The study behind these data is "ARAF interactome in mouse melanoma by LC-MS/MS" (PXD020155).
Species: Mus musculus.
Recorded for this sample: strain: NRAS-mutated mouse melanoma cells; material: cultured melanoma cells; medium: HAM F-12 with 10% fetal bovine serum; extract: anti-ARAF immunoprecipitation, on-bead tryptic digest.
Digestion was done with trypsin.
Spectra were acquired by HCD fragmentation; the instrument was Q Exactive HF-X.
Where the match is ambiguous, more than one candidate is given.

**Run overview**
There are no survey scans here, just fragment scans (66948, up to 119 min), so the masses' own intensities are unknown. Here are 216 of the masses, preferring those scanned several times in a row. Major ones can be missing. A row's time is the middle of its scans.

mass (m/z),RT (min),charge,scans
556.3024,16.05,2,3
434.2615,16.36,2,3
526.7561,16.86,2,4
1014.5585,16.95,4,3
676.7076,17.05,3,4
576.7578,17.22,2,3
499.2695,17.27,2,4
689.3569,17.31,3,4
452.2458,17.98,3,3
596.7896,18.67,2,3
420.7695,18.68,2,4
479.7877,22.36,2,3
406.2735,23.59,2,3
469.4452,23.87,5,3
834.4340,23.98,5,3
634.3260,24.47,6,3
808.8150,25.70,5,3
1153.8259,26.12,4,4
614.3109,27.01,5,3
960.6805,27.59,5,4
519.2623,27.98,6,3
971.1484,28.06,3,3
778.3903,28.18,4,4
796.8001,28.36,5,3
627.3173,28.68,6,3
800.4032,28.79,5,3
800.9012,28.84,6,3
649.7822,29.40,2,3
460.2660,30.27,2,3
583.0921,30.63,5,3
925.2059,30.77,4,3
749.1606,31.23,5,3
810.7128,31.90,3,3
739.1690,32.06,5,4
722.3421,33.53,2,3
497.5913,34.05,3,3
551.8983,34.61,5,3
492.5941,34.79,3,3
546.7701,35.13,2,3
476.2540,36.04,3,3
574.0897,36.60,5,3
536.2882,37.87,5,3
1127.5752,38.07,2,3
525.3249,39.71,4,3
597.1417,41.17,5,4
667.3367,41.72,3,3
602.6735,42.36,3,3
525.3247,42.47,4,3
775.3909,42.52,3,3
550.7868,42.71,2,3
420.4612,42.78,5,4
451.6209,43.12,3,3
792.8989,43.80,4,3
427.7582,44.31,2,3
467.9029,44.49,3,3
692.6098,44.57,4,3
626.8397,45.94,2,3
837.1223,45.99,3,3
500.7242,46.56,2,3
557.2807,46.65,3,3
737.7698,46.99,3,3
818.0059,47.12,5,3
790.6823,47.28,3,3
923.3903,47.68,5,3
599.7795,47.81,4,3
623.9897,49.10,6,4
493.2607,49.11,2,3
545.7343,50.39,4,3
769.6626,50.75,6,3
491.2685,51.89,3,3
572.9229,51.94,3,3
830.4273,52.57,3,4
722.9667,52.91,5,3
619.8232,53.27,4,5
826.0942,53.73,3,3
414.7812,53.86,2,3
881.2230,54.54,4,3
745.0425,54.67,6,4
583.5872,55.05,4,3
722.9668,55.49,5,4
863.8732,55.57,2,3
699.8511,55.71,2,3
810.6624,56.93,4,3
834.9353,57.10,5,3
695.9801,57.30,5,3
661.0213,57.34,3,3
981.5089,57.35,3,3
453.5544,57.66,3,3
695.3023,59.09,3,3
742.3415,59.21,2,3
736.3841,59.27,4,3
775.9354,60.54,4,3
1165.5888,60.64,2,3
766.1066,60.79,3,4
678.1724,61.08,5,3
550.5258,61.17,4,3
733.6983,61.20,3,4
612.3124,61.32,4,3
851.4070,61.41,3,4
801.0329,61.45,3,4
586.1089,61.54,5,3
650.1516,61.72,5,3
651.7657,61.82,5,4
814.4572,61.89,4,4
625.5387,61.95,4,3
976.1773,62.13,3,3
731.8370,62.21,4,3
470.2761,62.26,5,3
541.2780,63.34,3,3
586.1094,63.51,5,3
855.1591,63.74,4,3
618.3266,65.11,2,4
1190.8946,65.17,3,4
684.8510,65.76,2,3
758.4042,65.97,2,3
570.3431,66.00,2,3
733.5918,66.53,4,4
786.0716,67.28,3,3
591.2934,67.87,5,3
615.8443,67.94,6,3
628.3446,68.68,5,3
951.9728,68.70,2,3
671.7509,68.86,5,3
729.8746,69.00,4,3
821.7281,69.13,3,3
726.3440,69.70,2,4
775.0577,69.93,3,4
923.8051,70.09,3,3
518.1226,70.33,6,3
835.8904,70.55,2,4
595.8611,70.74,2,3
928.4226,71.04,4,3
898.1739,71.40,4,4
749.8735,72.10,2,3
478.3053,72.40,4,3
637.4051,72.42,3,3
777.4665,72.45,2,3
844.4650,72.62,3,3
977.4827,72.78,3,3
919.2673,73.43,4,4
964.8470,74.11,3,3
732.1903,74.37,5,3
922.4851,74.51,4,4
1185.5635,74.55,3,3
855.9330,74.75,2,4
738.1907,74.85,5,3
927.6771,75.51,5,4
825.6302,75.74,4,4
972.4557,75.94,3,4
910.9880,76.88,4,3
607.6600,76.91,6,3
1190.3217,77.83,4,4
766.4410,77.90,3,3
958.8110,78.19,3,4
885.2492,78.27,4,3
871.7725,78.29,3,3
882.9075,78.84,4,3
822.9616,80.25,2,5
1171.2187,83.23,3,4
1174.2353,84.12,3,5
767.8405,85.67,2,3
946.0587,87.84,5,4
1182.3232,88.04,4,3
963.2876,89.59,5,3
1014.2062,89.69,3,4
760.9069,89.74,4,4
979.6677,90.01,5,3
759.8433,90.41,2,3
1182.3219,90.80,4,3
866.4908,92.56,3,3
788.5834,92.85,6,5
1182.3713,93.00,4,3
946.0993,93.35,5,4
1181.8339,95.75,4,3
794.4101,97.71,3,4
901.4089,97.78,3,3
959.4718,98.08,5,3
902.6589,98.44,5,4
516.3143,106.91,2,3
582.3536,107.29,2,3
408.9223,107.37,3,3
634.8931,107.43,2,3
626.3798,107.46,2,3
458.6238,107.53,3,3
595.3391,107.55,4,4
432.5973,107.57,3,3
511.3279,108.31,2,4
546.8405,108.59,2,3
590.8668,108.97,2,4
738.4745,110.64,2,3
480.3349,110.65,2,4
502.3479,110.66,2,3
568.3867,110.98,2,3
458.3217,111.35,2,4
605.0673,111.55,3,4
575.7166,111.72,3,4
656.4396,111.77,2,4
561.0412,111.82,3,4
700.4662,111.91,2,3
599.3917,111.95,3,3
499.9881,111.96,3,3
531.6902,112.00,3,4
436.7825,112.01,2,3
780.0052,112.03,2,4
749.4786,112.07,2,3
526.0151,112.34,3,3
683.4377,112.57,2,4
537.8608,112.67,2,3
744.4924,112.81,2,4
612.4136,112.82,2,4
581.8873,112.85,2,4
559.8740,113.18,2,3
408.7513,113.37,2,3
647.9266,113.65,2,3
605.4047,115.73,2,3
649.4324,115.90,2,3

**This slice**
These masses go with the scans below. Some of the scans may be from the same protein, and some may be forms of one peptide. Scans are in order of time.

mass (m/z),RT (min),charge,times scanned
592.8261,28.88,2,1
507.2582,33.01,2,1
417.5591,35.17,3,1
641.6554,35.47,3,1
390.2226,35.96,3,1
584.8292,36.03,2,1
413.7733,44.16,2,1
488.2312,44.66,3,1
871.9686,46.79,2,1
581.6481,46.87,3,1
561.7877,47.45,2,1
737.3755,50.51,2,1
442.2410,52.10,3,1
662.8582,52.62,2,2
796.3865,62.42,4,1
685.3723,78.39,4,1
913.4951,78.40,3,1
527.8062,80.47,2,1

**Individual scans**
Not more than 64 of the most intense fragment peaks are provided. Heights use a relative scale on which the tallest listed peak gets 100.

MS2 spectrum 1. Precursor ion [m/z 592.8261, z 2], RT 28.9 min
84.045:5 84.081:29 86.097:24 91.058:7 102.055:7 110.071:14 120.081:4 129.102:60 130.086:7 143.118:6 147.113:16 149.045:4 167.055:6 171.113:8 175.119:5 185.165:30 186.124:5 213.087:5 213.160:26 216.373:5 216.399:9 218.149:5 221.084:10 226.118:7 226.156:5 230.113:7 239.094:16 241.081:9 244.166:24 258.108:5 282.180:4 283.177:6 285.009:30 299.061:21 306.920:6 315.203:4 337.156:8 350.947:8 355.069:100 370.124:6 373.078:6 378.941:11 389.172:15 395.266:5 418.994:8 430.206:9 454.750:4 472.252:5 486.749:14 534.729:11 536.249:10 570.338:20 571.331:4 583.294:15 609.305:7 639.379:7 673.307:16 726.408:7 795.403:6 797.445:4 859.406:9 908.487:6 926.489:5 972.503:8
Ranking: {"LVISVHGGM[+15.9949]QK": "99%"}
Ions assigned: y1-H2O at 129.102, a2 at 185.165, Imm-K-NH3 at 84.081, b2 at 213.160, Imm-L/I at 86.097, y6 at 673.307, y1 at 147.113, Imm-H at 110.071, y9^2 at 486.749, y5 at 536.249, y8 at 859.406, y8^2 at 430.206, y6^2 at 337.156, y6-CH4SO at 609.305, y1-NH3 at 130.086, y9-CH4SO at 908.487, y5-CH4SO at 472.252, b4-H2O at 395.266, Imm-Q-NH3 at 84.045, y9-CH4SO^2 at 454.750

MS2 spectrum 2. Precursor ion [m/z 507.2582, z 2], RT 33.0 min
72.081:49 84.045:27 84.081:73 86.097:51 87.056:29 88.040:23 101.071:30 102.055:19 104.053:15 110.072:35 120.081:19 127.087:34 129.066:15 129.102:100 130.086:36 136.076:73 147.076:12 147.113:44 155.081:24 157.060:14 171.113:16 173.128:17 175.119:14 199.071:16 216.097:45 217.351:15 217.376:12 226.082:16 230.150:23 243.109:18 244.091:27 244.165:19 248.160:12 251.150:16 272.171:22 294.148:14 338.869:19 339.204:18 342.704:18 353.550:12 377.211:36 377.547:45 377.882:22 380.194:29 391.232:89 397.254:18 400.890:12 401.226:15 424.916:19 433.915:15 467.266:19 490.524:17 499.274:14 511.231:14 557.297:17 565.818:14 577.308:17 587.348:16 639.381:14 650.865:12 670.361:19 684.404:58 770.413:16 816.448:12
Ranking: {"NEMEIHIK": "98%"}
Ions assigned: y1-H2O at 129.102, Imm-K-NH3 at 84.081, Imm-L/I at 86.097, a2 at 216.097, y1 at 147.113, y1-NH3 at 130.086, Imm-H at 110.072, a1 at 87.056, Imm-E-H2O at 84.045, b2 at 244.091, Imm-E at 102.055, y3 at 397.254, y6 at 770.413, b2-H2O at 226.082, Imm-M at 104.053, y5 at 639.381, int(MEIH) at 511.231

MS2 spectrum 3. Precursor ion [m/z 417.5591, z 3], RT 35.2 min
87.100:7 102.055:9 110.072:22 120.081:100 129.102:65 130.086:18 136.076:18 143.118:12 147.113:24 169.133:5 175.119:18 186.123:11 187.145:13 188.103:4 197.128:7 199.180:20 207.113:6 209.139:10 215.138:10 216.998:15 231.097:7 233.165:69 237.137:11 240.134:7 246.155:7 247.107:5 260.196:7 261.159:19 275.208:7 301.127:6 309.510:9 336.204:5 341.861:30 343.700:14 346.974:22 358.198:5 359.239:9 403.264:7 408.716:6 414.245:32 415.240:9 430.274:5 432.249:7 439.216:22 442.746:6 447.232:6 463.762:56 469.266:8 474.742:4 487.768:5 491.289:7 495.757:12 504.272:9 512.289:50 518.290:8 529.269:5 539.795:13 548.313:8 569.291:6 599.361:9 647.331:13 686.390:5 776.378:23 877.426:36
Ranking: {"LFLTEEDQKK": "99%"}
Ions assigned: Imm-F at 120.081, a2 at 233.165, y1-H2O at 129.102, y7 at 877.426, y1 at 147.113, y6 at 776.378, y7^2 at 439.216, b2 at 261.159, y1-NH3 at 130.086, y5 at 647.331, y8^2 at 495.757, Imm-E at 102.055, y4 at 518.290, y3 at 403.264, y2 at 275.208, y9^2 at 569.291

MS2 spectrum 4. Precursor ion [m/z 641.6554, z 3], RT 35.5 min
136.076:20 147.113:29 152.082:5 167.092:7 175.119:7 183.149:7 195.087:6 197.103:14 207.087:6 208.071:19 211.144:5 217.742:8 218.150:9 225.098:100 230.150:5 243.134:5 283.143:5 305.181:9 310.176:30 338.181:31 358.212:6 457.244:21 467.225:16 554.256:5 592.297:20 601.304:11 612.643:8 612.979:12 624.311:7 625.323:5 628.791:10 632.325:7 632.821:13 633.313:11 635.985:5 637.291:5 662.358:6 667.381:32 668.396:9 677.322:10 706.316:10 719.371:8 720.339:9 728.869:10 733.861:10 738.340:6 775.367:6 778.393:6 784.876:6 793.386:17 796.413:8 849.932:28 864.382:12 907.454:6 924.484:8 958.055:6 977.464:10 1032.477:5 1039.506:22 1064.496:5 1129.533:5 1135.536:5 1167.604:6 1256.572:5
Ranking: {"SHLESTTKDQEPIFYK": "99%"}
Ions assigned: b2 at 225.098, y5 at 667.381, b3 at 338.181, y2 at 310.176, y1 at 147.113, y14^2 at 849.932, y8 at 1039.506, y3 at 457.244, Imm-Y at 136.076, y13^2 at 793.386, b4 at 467.225, a2 at 197.103, y15^3 13C at 612.979, y12^2 at 728.869, b11^2 at 628.791, b12^2 at 677.322, b13^2 at 733.861, y15^3 at 612.643, y7 at 924.484, int(PI-CO) at 183.149, y9 at 1167.604, int(PIF) at 358.212, y7-NH3 at 907.454, b7-H2O at 738.340, y13-NH3^2 at 784.876, b2-H2O at 207.087, int(TK) at 230.150, prec-NH3^3 at 635.985, b5 at 554.256, int(PI) at 211.144, int(LE) at 243.134, b11 at 1256.572, b6-H2O at 637.291
Further peaks fit a co-eluting peptide: RDAFTDSALSAK (2+), giving y2 at 218.150, y3 at 305.181, b6 at 706.316, b8 at 864.382, b9 at 977.464, b10 at 1064.496, b11 at 1135.536

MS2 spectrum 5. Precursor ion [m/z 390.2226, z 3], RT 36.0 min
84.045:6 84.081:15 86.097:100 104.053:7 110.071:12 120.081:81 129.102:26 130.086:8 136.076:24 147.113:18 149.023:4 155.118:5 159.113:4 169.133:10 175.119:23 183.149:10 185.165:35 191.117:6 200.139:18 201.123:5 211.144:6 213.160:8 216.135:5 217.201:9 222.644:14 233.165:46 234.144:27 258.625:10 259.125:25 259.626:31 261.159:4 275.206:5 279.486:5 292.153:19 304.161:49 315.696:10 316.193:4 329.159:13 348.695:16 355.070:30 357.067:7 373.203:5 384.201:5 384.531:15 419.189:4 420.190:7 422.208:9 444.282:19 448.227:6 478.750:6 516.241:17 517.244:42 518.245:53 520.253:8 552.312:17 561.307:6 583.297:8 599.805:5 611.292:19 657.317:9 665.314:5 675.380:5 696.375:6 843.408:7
Against scan 1, the neutral mass is about 15.99 Da lighter. Shared peaks include scan 1's b2 and y1. Shifted by that mass, divided by the ion's charge: that scan's y5 to 520.253, y6 to 657.317, y6^2 to 329.159, y8 to 843.408, y8^2 to 422.208.
Ranking: {"LVISVHGGMQK": "99%"}
Ions assigned: Imm-L/I at 86.097, a2 at 185.165, y1-H2O at 129.102, y1 at 147.113, Imm-K-NH3 at 84.081, y6^2 at 329.159, Imm-H at 110.071, y8^2 at 422.208, y6 at 657.317, b2 at 213.160, y1-NH3 at 130.086, y5 at 520.253, y8 at 843.408, Imm-M at 104.053, Imm-Q-NH3 at 84.045, y9^2 at 478.750

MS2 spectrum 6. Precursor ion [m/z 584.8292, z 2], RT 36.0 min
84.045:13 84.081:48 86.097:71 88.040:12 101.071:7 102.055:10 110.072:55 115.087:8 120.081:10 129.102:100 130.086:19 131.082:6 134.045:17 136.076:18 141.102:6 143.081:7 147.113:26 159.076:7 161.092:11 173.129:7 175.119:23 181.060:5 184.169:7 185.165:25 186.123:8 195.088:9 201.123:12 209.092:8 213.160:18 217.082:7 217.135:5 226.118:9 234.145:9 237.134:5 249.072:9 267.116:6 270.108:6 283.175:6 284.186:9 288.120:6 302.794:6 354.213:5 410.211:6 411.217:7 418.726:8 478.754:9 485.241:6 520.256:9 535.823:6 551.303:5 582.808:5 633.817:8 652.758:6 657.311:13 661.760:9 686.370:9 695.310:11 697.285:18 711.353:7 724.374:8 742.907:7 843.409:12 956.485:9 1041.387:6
The same neutral mass as scan 5, in a different charge state and at about the same time. The peaks in common include that scan's b2, y1, y5, y6, y8 and y9^2.
Ranking: {"LVISVHGGMQK": "98%"}
Ions assigned: y1-H2O at 129.102, Imm-L/I at 86.097, Imm-H at 110.072, Imm-K-NH3 at 84.081, y1 at 147.113, a2 at 185.165, y1-NH3 at 130.086, b2 at 213.160, Imm-Q-NH3 at 84.045, y6 at 657.311, y8 at 843.409, y5 at 520.256, y9 at 956.485, y9^2 at 478.754, Imm-Q at 101.071

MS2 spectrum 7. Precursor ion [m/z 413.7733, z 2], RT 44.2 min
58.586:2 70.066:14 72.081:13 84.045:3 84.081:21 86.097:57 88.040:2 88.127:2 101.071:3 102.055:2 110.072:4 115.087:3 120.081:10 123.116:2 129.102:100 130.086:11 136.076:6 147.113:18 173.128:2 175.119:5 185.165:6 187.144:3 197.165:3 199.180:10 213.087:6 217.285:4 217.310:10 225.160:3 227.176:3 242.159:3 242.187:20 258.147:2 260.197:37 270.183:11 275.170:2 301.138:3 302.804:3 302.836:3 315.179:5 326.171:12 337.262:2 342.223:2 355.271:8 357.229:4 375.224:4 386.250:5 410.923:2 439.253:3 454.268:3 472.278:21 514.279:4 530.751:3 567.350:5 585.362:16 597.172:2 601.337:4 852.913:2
Ranking: {"LKLPDLK": "99%"}
Ions assigned: y1-H2O at 129.102, Imm-L/I at 86.097, y2 at 260.197, Imm-K-NH3 at 84.081, y4 at 472.278, b2 at 242.187, y1 at 147.113, y5 at 585.362, Imm-P at 70.066, int(LPD) at 326.171, y1-NH3 at 130.086, b3 at 355.271, int(PD) at 213.087, b5 at 567.350, y6^2 at 357.229, y3 at 375.224, y4-H2O at 454.268, b2-NH3 at 225.160, int(LPDL) at 439.253, Imm-D at 88.040, b3-H2O at 337.262, b5-H2O^2 at 275.170

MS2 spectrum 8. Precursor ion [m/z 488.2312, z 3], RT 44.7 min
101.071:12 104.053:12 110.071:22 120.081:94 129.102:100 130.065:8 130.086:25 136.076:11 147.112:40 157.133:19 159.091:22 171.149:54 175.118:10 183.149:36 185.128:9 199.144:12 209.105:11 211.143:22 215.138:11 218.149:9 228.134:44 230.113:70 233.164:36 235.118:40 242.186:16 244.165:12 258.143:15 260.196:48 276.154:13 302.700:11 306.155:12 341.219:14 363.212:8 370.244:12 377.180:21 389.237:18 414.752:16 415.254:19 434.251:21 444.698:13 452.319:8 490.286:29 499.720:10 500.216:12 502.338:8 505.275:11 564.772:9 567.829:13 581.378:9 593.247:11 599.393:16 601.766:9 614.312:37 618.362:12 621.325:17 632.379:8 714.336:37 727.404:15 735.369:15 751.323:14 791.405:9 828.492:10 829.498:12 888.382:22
Ranking: {"FLWQHGEESMAK": "90%"}
Ions assigned: y1-H2O at 129.102, Imm-F at 120.081, y1 at 147.112, a2 at 233.164, y1-NH3 at 130.086, Imm-W at 159.091, y8 at 888.382, Imm-H at 110.071, y7 at 751.323, y8^2 at 444.698, Imm-Q at 101.071, Imm-M at 104.053, y9-NH3^2 at 500.216, y10-NH3^2 at 593.247, y9-H2O^2 at 499.720, y10^2 at 601.766, y2 at 218.149
Further peaks fit a co-eluting peptide: KQIEDLNMTLEK (3+), giving y2 at 276.154, b3 at 370.244, y3 at 389.237, y4 at 490.286, b5 at 614.312, y5 at 621.325, y6 at 735.369

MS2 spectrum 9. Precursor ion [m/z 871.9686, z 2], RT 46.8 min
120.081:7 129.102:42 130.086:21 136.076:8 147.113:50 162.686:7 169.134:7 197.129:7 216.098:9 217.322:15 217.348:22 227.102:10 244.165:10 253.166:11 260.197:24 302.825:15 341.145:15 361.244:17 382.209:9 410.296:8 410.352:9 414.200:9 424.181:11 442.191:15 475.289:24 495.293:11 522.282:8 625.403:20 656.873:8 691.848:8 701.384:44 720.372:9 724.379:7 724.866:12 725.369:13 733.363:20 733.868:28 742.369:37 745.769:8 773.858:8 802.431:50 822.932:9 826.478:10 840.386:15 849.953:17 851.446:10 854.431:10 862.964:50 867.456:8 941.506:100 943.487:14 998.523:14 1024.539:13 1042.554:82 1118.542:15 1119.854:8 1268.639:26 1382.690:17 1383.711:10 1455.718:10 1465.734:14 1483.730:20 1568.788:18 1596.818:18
Ranking: {"IRELLSNDTPENTLK": "99%"}
Ions assigned: b8 at 941.506, b9 at 1042.554, y7 at 802.431, prec-H2O^2 at 862.964, y1 at 147.113, y6 at 701.384, y1-H2O at 129.102, b13^2 at 742.369, b13-NH3^2 at 733.868, b11 at 1268.639, y4 at 475.289, y2 at 260.197, y1-NH3 at 130.086, b13 at 1483.730, b13-H2O^2 at 733.363, b5 at 625.403, b14 at 1596.818, y3 at 361.244, b12 at 1382.690, int(TPEN) at 442.191, int(PEN) at 341.145, y10 at 1118.542, b13-H2O at 1465.734, b9-H2O at 1024.539, b4-NH3 at 495.293, b2-NH3 at 253.166, b7 at 826.478, int(PE) at 227.102, y13-H2O at 1455.718, b3-NH3 at 382.209, int(NT) at 216.098, b12^2 at 691.848

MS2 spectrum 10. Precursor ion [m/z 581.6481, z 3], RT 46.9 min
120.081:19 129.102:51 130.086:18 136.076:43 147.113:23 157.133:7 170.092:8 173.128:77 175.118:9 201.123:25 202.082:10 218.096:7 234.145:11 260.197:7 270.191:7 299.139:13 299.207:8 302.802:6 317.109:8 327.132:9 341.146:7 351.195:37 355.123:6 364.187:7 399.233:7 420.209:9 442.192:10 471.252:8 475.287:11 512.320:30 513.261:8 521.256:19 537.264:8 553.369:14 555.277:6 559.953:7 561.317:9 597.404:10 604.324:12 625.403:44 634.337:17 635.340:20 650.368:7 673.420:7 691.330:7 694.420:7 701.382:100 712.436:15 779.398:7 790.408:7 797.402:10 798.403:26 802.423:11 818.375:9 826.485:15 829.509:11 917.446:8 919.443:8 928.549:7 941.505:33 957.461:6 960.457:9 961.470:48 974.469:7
Same neutral mass as scan 9, in a different charge state and at about the same time. Recurring here: that scan's b5, b7, b8, y1, y2, y4, y6 and y7.
Ranking: {"IRELLSNDTPENTLK": "99%"}
Ions assigned: y6 at 701.382, y1-H2O at 129.102, b5 at 625.403, y6^2 at 351.195, b8 at 941.505, b4 at 512.320, y1 at 147.113, y1-NH3 at 130.086, b6 at 712.436, b7 at 826.485, y5 at 604.324, y4 at 475.287, y7 at 802.423, int(TPEN) at 442.192, a5 at 597.404, y8 at 917.446, b9-NH3^2 at 513.261, int(SND) at 317.109, b8^2 at 471.252, b14-NH3^2 at 790.408, b3 at 399.233, y2 at 260.197, int(PEN) at 341.146, b6-H2O at 694.420, b2 at 270.191, int(PENTL) at 555.277
Further peaks fit a co-eluting peptide: SIYYITGESK (2+), giving b2 at 201.123, y2 at 234.145, b3 at 364.187, y4 at 420.209, y5 at 521.256, y6 at 634.337, y7 at 797.402, b7 at 798.403

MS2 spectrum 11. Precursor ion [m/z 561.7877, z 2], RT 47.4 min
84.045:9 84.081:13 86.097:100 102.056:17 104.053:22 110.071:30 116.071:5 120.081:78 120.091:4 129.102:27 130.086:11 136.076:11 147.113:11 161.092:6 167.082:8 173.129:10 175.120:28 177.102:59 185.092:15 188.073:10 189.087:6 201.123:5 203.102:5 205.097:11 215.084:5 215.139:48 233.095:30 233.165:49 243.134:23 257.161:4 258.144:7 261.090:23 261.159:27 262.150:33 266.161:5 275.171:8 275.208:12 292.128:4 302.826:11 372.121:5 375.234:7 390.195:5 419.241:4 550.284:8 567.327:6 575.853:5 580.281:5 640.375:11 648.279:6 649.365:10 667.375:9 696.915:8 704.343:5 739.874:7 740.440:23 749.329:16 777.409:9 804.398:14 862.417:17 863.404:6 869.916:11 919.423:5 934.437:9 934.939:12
Against scan 3, the neutral mass is about 128.09 Da lighter. Recurring here: scan 3's b2 and y1. Moved by the same mass: that scan's y3 to 275.171 (y2 here), y4 to 390.195 (y3 here), y6 to 648.279 (y5 here), y7 to 749.329 (y6 here).
Ranking: {"LFLTEEDQK": "99%"}
Ions assigned: Imm-L/I at 86.097, Imm-F at 120.081, a2 at 233.165, y1-H2O at 129.102, b2 at 261.159, y7 at 862.417, Imm-E at 102.056, y6 at 749.329, Imm-K-NH3 at 84.081, y1-NH3 at 130.086, y1 at 147.113, Imm-E-H2O at 84.045, y2 at 275.171, y2-NH3 at 258.144, y5 at 648.279, y3 at 390.195, y2-H2O at 257.161

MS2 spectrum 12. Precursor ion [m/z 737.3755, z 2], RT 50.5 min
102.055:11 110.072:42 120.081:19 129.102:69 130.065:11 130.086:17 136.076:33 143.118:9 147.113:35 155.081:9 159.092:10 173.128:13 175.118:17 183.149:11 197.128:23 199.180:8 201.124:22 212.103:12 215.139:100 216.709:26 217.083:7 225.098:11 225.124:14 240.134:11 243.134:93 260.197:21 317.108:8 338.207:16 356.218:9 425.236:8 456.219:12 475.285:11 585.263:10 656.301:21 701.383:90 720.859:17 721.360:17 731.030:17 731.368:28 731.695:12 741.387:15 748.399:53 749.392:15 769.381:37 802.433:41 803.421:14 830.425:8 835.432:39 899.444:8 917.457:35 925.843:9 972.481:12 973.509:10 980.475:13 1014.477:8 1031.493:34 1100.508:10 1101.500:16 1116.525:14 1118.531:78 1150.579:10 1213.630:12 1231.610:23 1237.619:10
Compared with scan 10, the neutral mass is about 269.19 Da lighter. Shared peaks include that scan's y1, y2, y4, y6, y7 and y8. Moved by the same mass: scan 10's b4 to 243.134 (b2 here), b5 to 356.218 (b3 here).
Ranking: {"ELLSNDTPENTLK": "99%"}
Ions assigned: a2 at 215.139, b2 at 243.134, y6 at 701.383, y10 at 1118.531, y1-H2O at 129.102, y7 at 802.433, y1 at 147.113, y8 at 917.457, y9 at 1031.493, y11 at 1231.610, int(LS) at 201.124, y2 at 260.197, y1-NH3 at 130.086, y10-NH3 at 1101.500, b3-H2O at 338.207, b2-H2O at 225.124, int(LS-CO) at 173.128, y4 at 475.285, a1 at 102.055, b3 at 356.218, b4-H2O at 425.236, y8-H2O at 899.444, y9-NH3 at 1014.477, int(SND) at 317.108, int(DT) at 217.083

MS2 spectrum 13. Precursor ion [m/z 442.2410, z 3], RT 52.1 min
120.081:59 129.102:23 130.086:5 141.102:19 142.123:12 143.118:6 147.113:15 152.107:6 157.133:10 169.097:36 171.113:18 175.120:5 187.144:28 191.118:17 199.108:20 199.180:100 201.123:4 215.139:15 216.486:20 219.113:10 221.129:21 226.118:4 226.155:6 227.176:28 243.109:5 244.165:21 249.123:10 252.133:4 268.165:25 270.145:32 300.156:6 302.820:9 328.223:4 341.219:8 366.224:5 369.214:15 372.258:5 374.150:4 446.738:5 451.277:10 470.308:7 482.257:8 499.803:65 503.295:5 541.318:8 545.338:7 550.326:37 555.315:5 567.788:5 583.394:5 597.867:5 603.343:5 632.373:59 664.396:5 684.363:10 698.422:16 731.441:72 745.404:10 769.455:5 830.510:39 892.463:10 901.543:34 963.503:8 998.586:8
Ranking: {"LTFAFNQMKPK": "99%"}
Ions assigned: Imm-F at 120.081, a2 at 187.144, y1-H2O at 129.102, y2 at 244.165, y1 at 147.113, b2 at 215.139, y6 at 745.404, y7 at 892.463, y8^2 at 482.257, y8 at 963.503, y2-H2O at 226.155, y3 at 372.258, y1-NH3 at 130.086, y7^2 at 446.738, y4 at 503.295

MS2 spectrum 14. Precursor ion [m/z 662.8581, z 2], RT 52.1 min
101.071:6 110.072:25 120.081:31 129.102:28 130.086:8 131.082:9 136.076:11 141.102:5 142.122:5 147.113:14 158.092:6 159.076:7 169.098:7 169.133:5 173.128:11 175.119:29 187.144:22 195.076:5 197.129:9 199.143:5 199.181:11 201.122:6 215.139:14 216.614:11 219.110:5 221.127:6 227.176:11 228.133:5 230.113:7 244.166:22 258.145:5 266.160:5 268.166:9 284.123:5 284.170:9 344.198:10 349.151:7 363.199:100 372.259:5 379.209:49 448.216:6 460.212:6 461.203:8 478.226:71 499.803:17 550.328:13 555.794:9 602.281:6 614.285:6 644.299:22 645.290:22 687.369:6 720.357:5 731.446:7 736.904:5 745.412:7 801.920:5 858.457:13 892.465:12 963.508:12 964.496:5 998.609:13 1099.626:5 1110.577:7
The same neutral mass as scan 13, at another charge and at about the same time. The peaks in common include scan 13's b2, y1, y2, y3, y7 and y8.
Ranking: {"LTFAFNQMKPK": "99%"}
Ions assigned: Imm-F at 120.081, y1-H2O at 129.102, y2 at 244.166, a2 at 187.144, y1 at 147.113, b2 at 215.139, y8 at 963.508, y7 at 892.465, b3-H2O at 344.198, b2-H2O at 197.129, y9^2 at 555.794, y1-NH3 at 130.086, y9 at 1110.577, Imm-Q at 101.071, y3 at 372.259

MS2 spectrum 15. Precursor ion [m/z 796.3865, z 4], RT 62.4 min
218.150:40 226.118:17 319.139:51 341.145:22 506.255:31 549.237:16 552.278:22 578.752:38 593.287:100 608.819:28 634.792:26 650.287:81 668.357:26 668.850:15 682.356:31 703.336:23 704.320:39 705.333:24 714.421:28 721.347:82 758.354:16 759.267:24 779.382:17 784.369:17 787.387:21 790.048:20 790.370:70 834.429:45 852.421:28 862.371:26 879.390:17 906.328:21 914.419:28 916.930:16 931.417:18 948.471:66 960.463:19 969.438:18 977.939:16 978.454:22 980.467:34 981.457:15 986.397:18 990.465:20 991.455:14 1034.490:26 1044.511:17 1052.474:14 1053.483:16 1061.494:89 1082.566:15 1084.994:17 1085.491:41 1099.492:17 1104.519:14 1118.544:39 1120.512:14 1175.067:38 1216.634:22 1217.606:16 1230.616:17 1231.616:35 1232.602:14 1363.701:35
Ranking: {"RNDYTPDKIIFPQDESSDLNLQSGNSTK": "99%"}
Ions assigned: y6 at 593.287, b18^2 at 1061.494, y7 at 721.347, b5 at 650.287, y9 at 948.471, y8 at 834.429, y7-NH3 at 704.320, b20^2 at 1175.067, b11 at 1363.701, b21^2 at 1231.616, y5 at 506.255, b11^2 at 682.356, b10^2 at 608.819, b14^2 at 852.421, int(PDKIIF) at 714.421, b7 at 862.371, y7-H2O at 703.336, int(PQD) at 341.145, b9^2 at 552.278, b10 at 1216.634, b8 at 990.465, b16^2 at 960.463, int(PQ) at 226.118, b15^2 at 916.930, b4 at 549.237, b18-H2O^2 at 1052.474

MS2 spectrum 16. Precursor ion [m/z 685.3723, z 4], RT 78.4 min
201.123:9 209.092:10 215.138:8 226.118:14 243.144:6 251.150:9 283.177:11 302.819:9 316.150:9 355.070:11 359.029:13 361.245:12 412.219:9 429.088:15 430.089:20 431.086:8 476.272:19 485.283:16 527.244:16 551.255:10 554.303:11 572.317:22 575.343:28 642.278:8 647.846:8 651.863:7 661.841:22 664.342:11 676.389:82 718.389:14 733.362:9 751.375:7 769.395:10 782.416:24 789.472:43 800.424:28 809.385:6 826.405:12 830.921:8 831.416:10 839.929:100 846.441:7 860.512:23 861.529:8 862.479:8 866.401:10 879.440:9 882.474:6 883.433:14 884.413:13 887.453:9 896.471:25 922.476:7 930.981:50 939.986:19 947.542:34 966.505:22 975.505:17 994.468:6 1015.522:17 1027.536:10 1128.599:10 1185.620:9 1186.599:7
Ranking: {"RSLQSLDSQIGHLQDLSALTVDTLK": "99%"}
Ions assigned: b15^2 at 839.929, y6 at 676.389, b17-H2O^2 at 930.981, y7 at 789.472, y9 at 947.542, y5 at 575.343, b7 at 800.424, b16^2 at 896.471, b14^2 at 782.416, y8 at 860.512, b12^2 at 661.841, b5 at 572.317, b18-H2O^2 at 966.505, b17^2 at 939.986, y4 at 476.272, b9 at 1015.522, b18^2 at 975.505, b4 at 485.283, b13^2 at 718.389, y3 at 361.245, b5-H2O at 554.303, b10 at 1128.599, b15-NH3^2 at 831.416, y19^2 at 1027.536, b11 at 1185.620, b8 at 887.453, int(SL) at 201.123, int(HL) at 251.150, int(SLD) at 316.150, int(LT) at 215.138, b15-H2O^2 at 830.921, y16^2 at 862.479, b4^2 at 243.144

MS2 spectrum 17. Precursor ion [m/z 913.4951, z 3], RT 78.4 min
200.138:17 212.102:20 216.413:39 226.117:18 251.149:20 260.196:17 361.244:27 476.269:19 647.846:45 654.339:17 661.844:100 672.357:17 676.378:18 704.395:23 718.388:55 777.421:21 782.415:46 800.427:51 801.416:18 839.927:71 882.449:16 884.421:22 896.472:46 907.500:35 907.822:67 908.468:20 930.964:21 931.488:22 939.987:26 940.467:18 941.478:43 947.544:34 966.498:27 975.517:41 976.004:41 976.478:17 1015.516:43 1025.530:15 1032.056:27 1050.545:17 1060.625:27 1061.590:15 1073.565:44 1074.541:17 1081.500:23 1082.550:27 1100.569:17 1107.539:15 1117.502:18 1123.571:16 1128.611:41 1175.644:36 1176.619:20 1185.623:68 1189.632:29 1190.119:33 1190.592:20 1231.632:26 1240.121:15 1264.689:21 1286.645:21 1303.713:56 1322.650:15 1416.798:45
Same neutral mass as scan 16, at another charge and at about the same time. Shared peaks include that scan's b15^2, b16^2, b17^2, b18^2, y3, y4, y6 and y9.
Ranking: {"RSLQSLDSQIGHLQDLSALTVDTLK": "99%"}
Ions assigned: b12^2 at 661.844, b15^2 at 839.927, b11 at 1185.623, prec-NH3^3 at 907.822, y12 at 1303.713, b13^2 at 718.388, b7 at 800.427, b16^2 at 896.472, b14^2 at 782.415, y13 at 1416.798, b20-H2O^2 at 1073.565, b9 at 1015.516, b18^2 at 975.517, b10 at 1128.611, y11 at 1175.644, prec-H2O^3 at 907.500, y9 at 947.544, b22^2 at 1189.632, y3 at 361.244, y10 at 1060.625, b19^2 at 1032.056, b18-H2O^2 at 966.498, b17^2 at 939.987, b23-NH3^2 at 1231.632, b17-NH3^2 at 931.488, y14^2 at 777.421, int(HL) at 251.149, y4 at 476.269, y6 at 676.378, y2 at 260.196

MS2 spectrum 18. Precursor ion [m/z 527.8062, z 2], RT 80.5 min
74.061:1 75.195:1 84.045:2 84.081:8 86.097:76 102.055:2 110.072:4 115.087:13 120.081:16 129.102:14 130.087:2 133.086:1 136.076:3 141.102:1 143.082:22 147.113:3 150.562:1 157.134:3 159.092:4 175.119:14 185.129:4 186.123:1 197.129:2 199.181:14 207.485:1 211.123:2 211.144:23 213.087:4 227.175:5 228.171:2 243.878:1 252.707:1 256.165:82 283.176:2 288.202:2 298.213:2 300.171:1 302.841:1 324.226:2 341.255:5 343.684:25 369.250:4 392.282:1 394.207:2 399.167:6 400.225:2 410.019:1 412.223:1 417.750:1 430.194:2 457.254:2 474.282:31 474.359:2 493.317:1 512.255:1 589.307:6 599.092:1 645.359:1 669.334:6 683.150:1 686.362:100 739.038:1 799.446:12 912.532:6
Ranking: {"AALLPDWLR": "99%"}
Ions assigned: y5 at 686.362, b3 at 256.165, Imm-L/I at 86.097, y3 at 474.282, y5^2 at 343.684, int(LP) at 211.144, b2 at 143.082, int(LL-CO) at 199.181, y1 at 175.119, a2 at 115.087, y6 at 799.446, y7 at 912.532, y4 at 589.307, int(PDW) at 399.167, y5-NH3 at 669.334, int(LL) at 227.175, a4 at 341.255, int(PD) at 213.087, int(AL) at 185.129, Imm-W at 159.092, b4 at 369.250, int(AL-CO) at 157.134, y2 at 288.202, y6^2 at 400.225, a3 at 228.171, y3-NH3 at 457.254, int(ALL) at 298.213, int(LLP) at 324.226, int(WL) at 300.171

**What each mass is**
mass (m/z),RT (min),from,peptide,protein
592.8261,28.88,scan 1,LVISVHGGM[+15.9949]QK,Trpm7
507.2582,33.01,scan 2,NEMEIHIK,Trpm7
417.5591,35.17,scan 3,LFLTEEDQKK,Trpm7
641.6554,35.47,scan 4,SHLESTTKDQEPIFYK,Trpm7
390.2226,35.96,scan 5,LVISVHGGMQK,Trpm7
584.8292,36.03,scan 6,LVISVHGGMQK,Trpm7
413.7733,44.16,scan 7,LKLPDLK,Trpm7
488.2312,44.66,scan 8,FLWQHGEESMAK,Trpm7
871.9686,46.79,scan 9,IRELLSNDTPENTLK,Trpm7
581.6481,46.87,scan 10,IRELLSNDTPENTLK,Trpm7
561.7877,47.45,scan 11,LFLTEEDQK,Trpm7
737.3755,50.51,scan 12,ELLSNDTPENTLK,Trpm7
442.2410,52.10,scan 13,LTFAFNQMKPK,Trpm7
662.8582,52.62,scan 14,LTFAFNQMKPK,Trpm7
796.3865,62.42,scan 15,RNDYTPDKIIFPQDESSDLNLQSGNSTK,Trpm7
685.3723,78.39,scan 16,RSLQSLDSQIGHLQDLSALTVDTLK,Trpm7
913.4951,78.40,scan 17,RSLQSLDSQIGHLQDLSALTVDTLK,Trpm7
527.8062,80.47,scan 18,AALLPDWLR,Trpm7

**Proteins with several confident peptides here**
- Scans 1, 2, 3, 4, 5, 6, 7, 8, 9, 10, 11, 12, 13, 14, 15, 16, 17 and 18: 13 peptides of Transient receptor potential cation channel subfamily M member 7 (Trpm7, Q923J1). These scans cover residues 135-145, 640-651, 828-835, 1160-1169, 1223-1247, 1412-1427, 1458-1472, 1513-1521, 1682-1692 and 1817-1851 of its 1863 residues.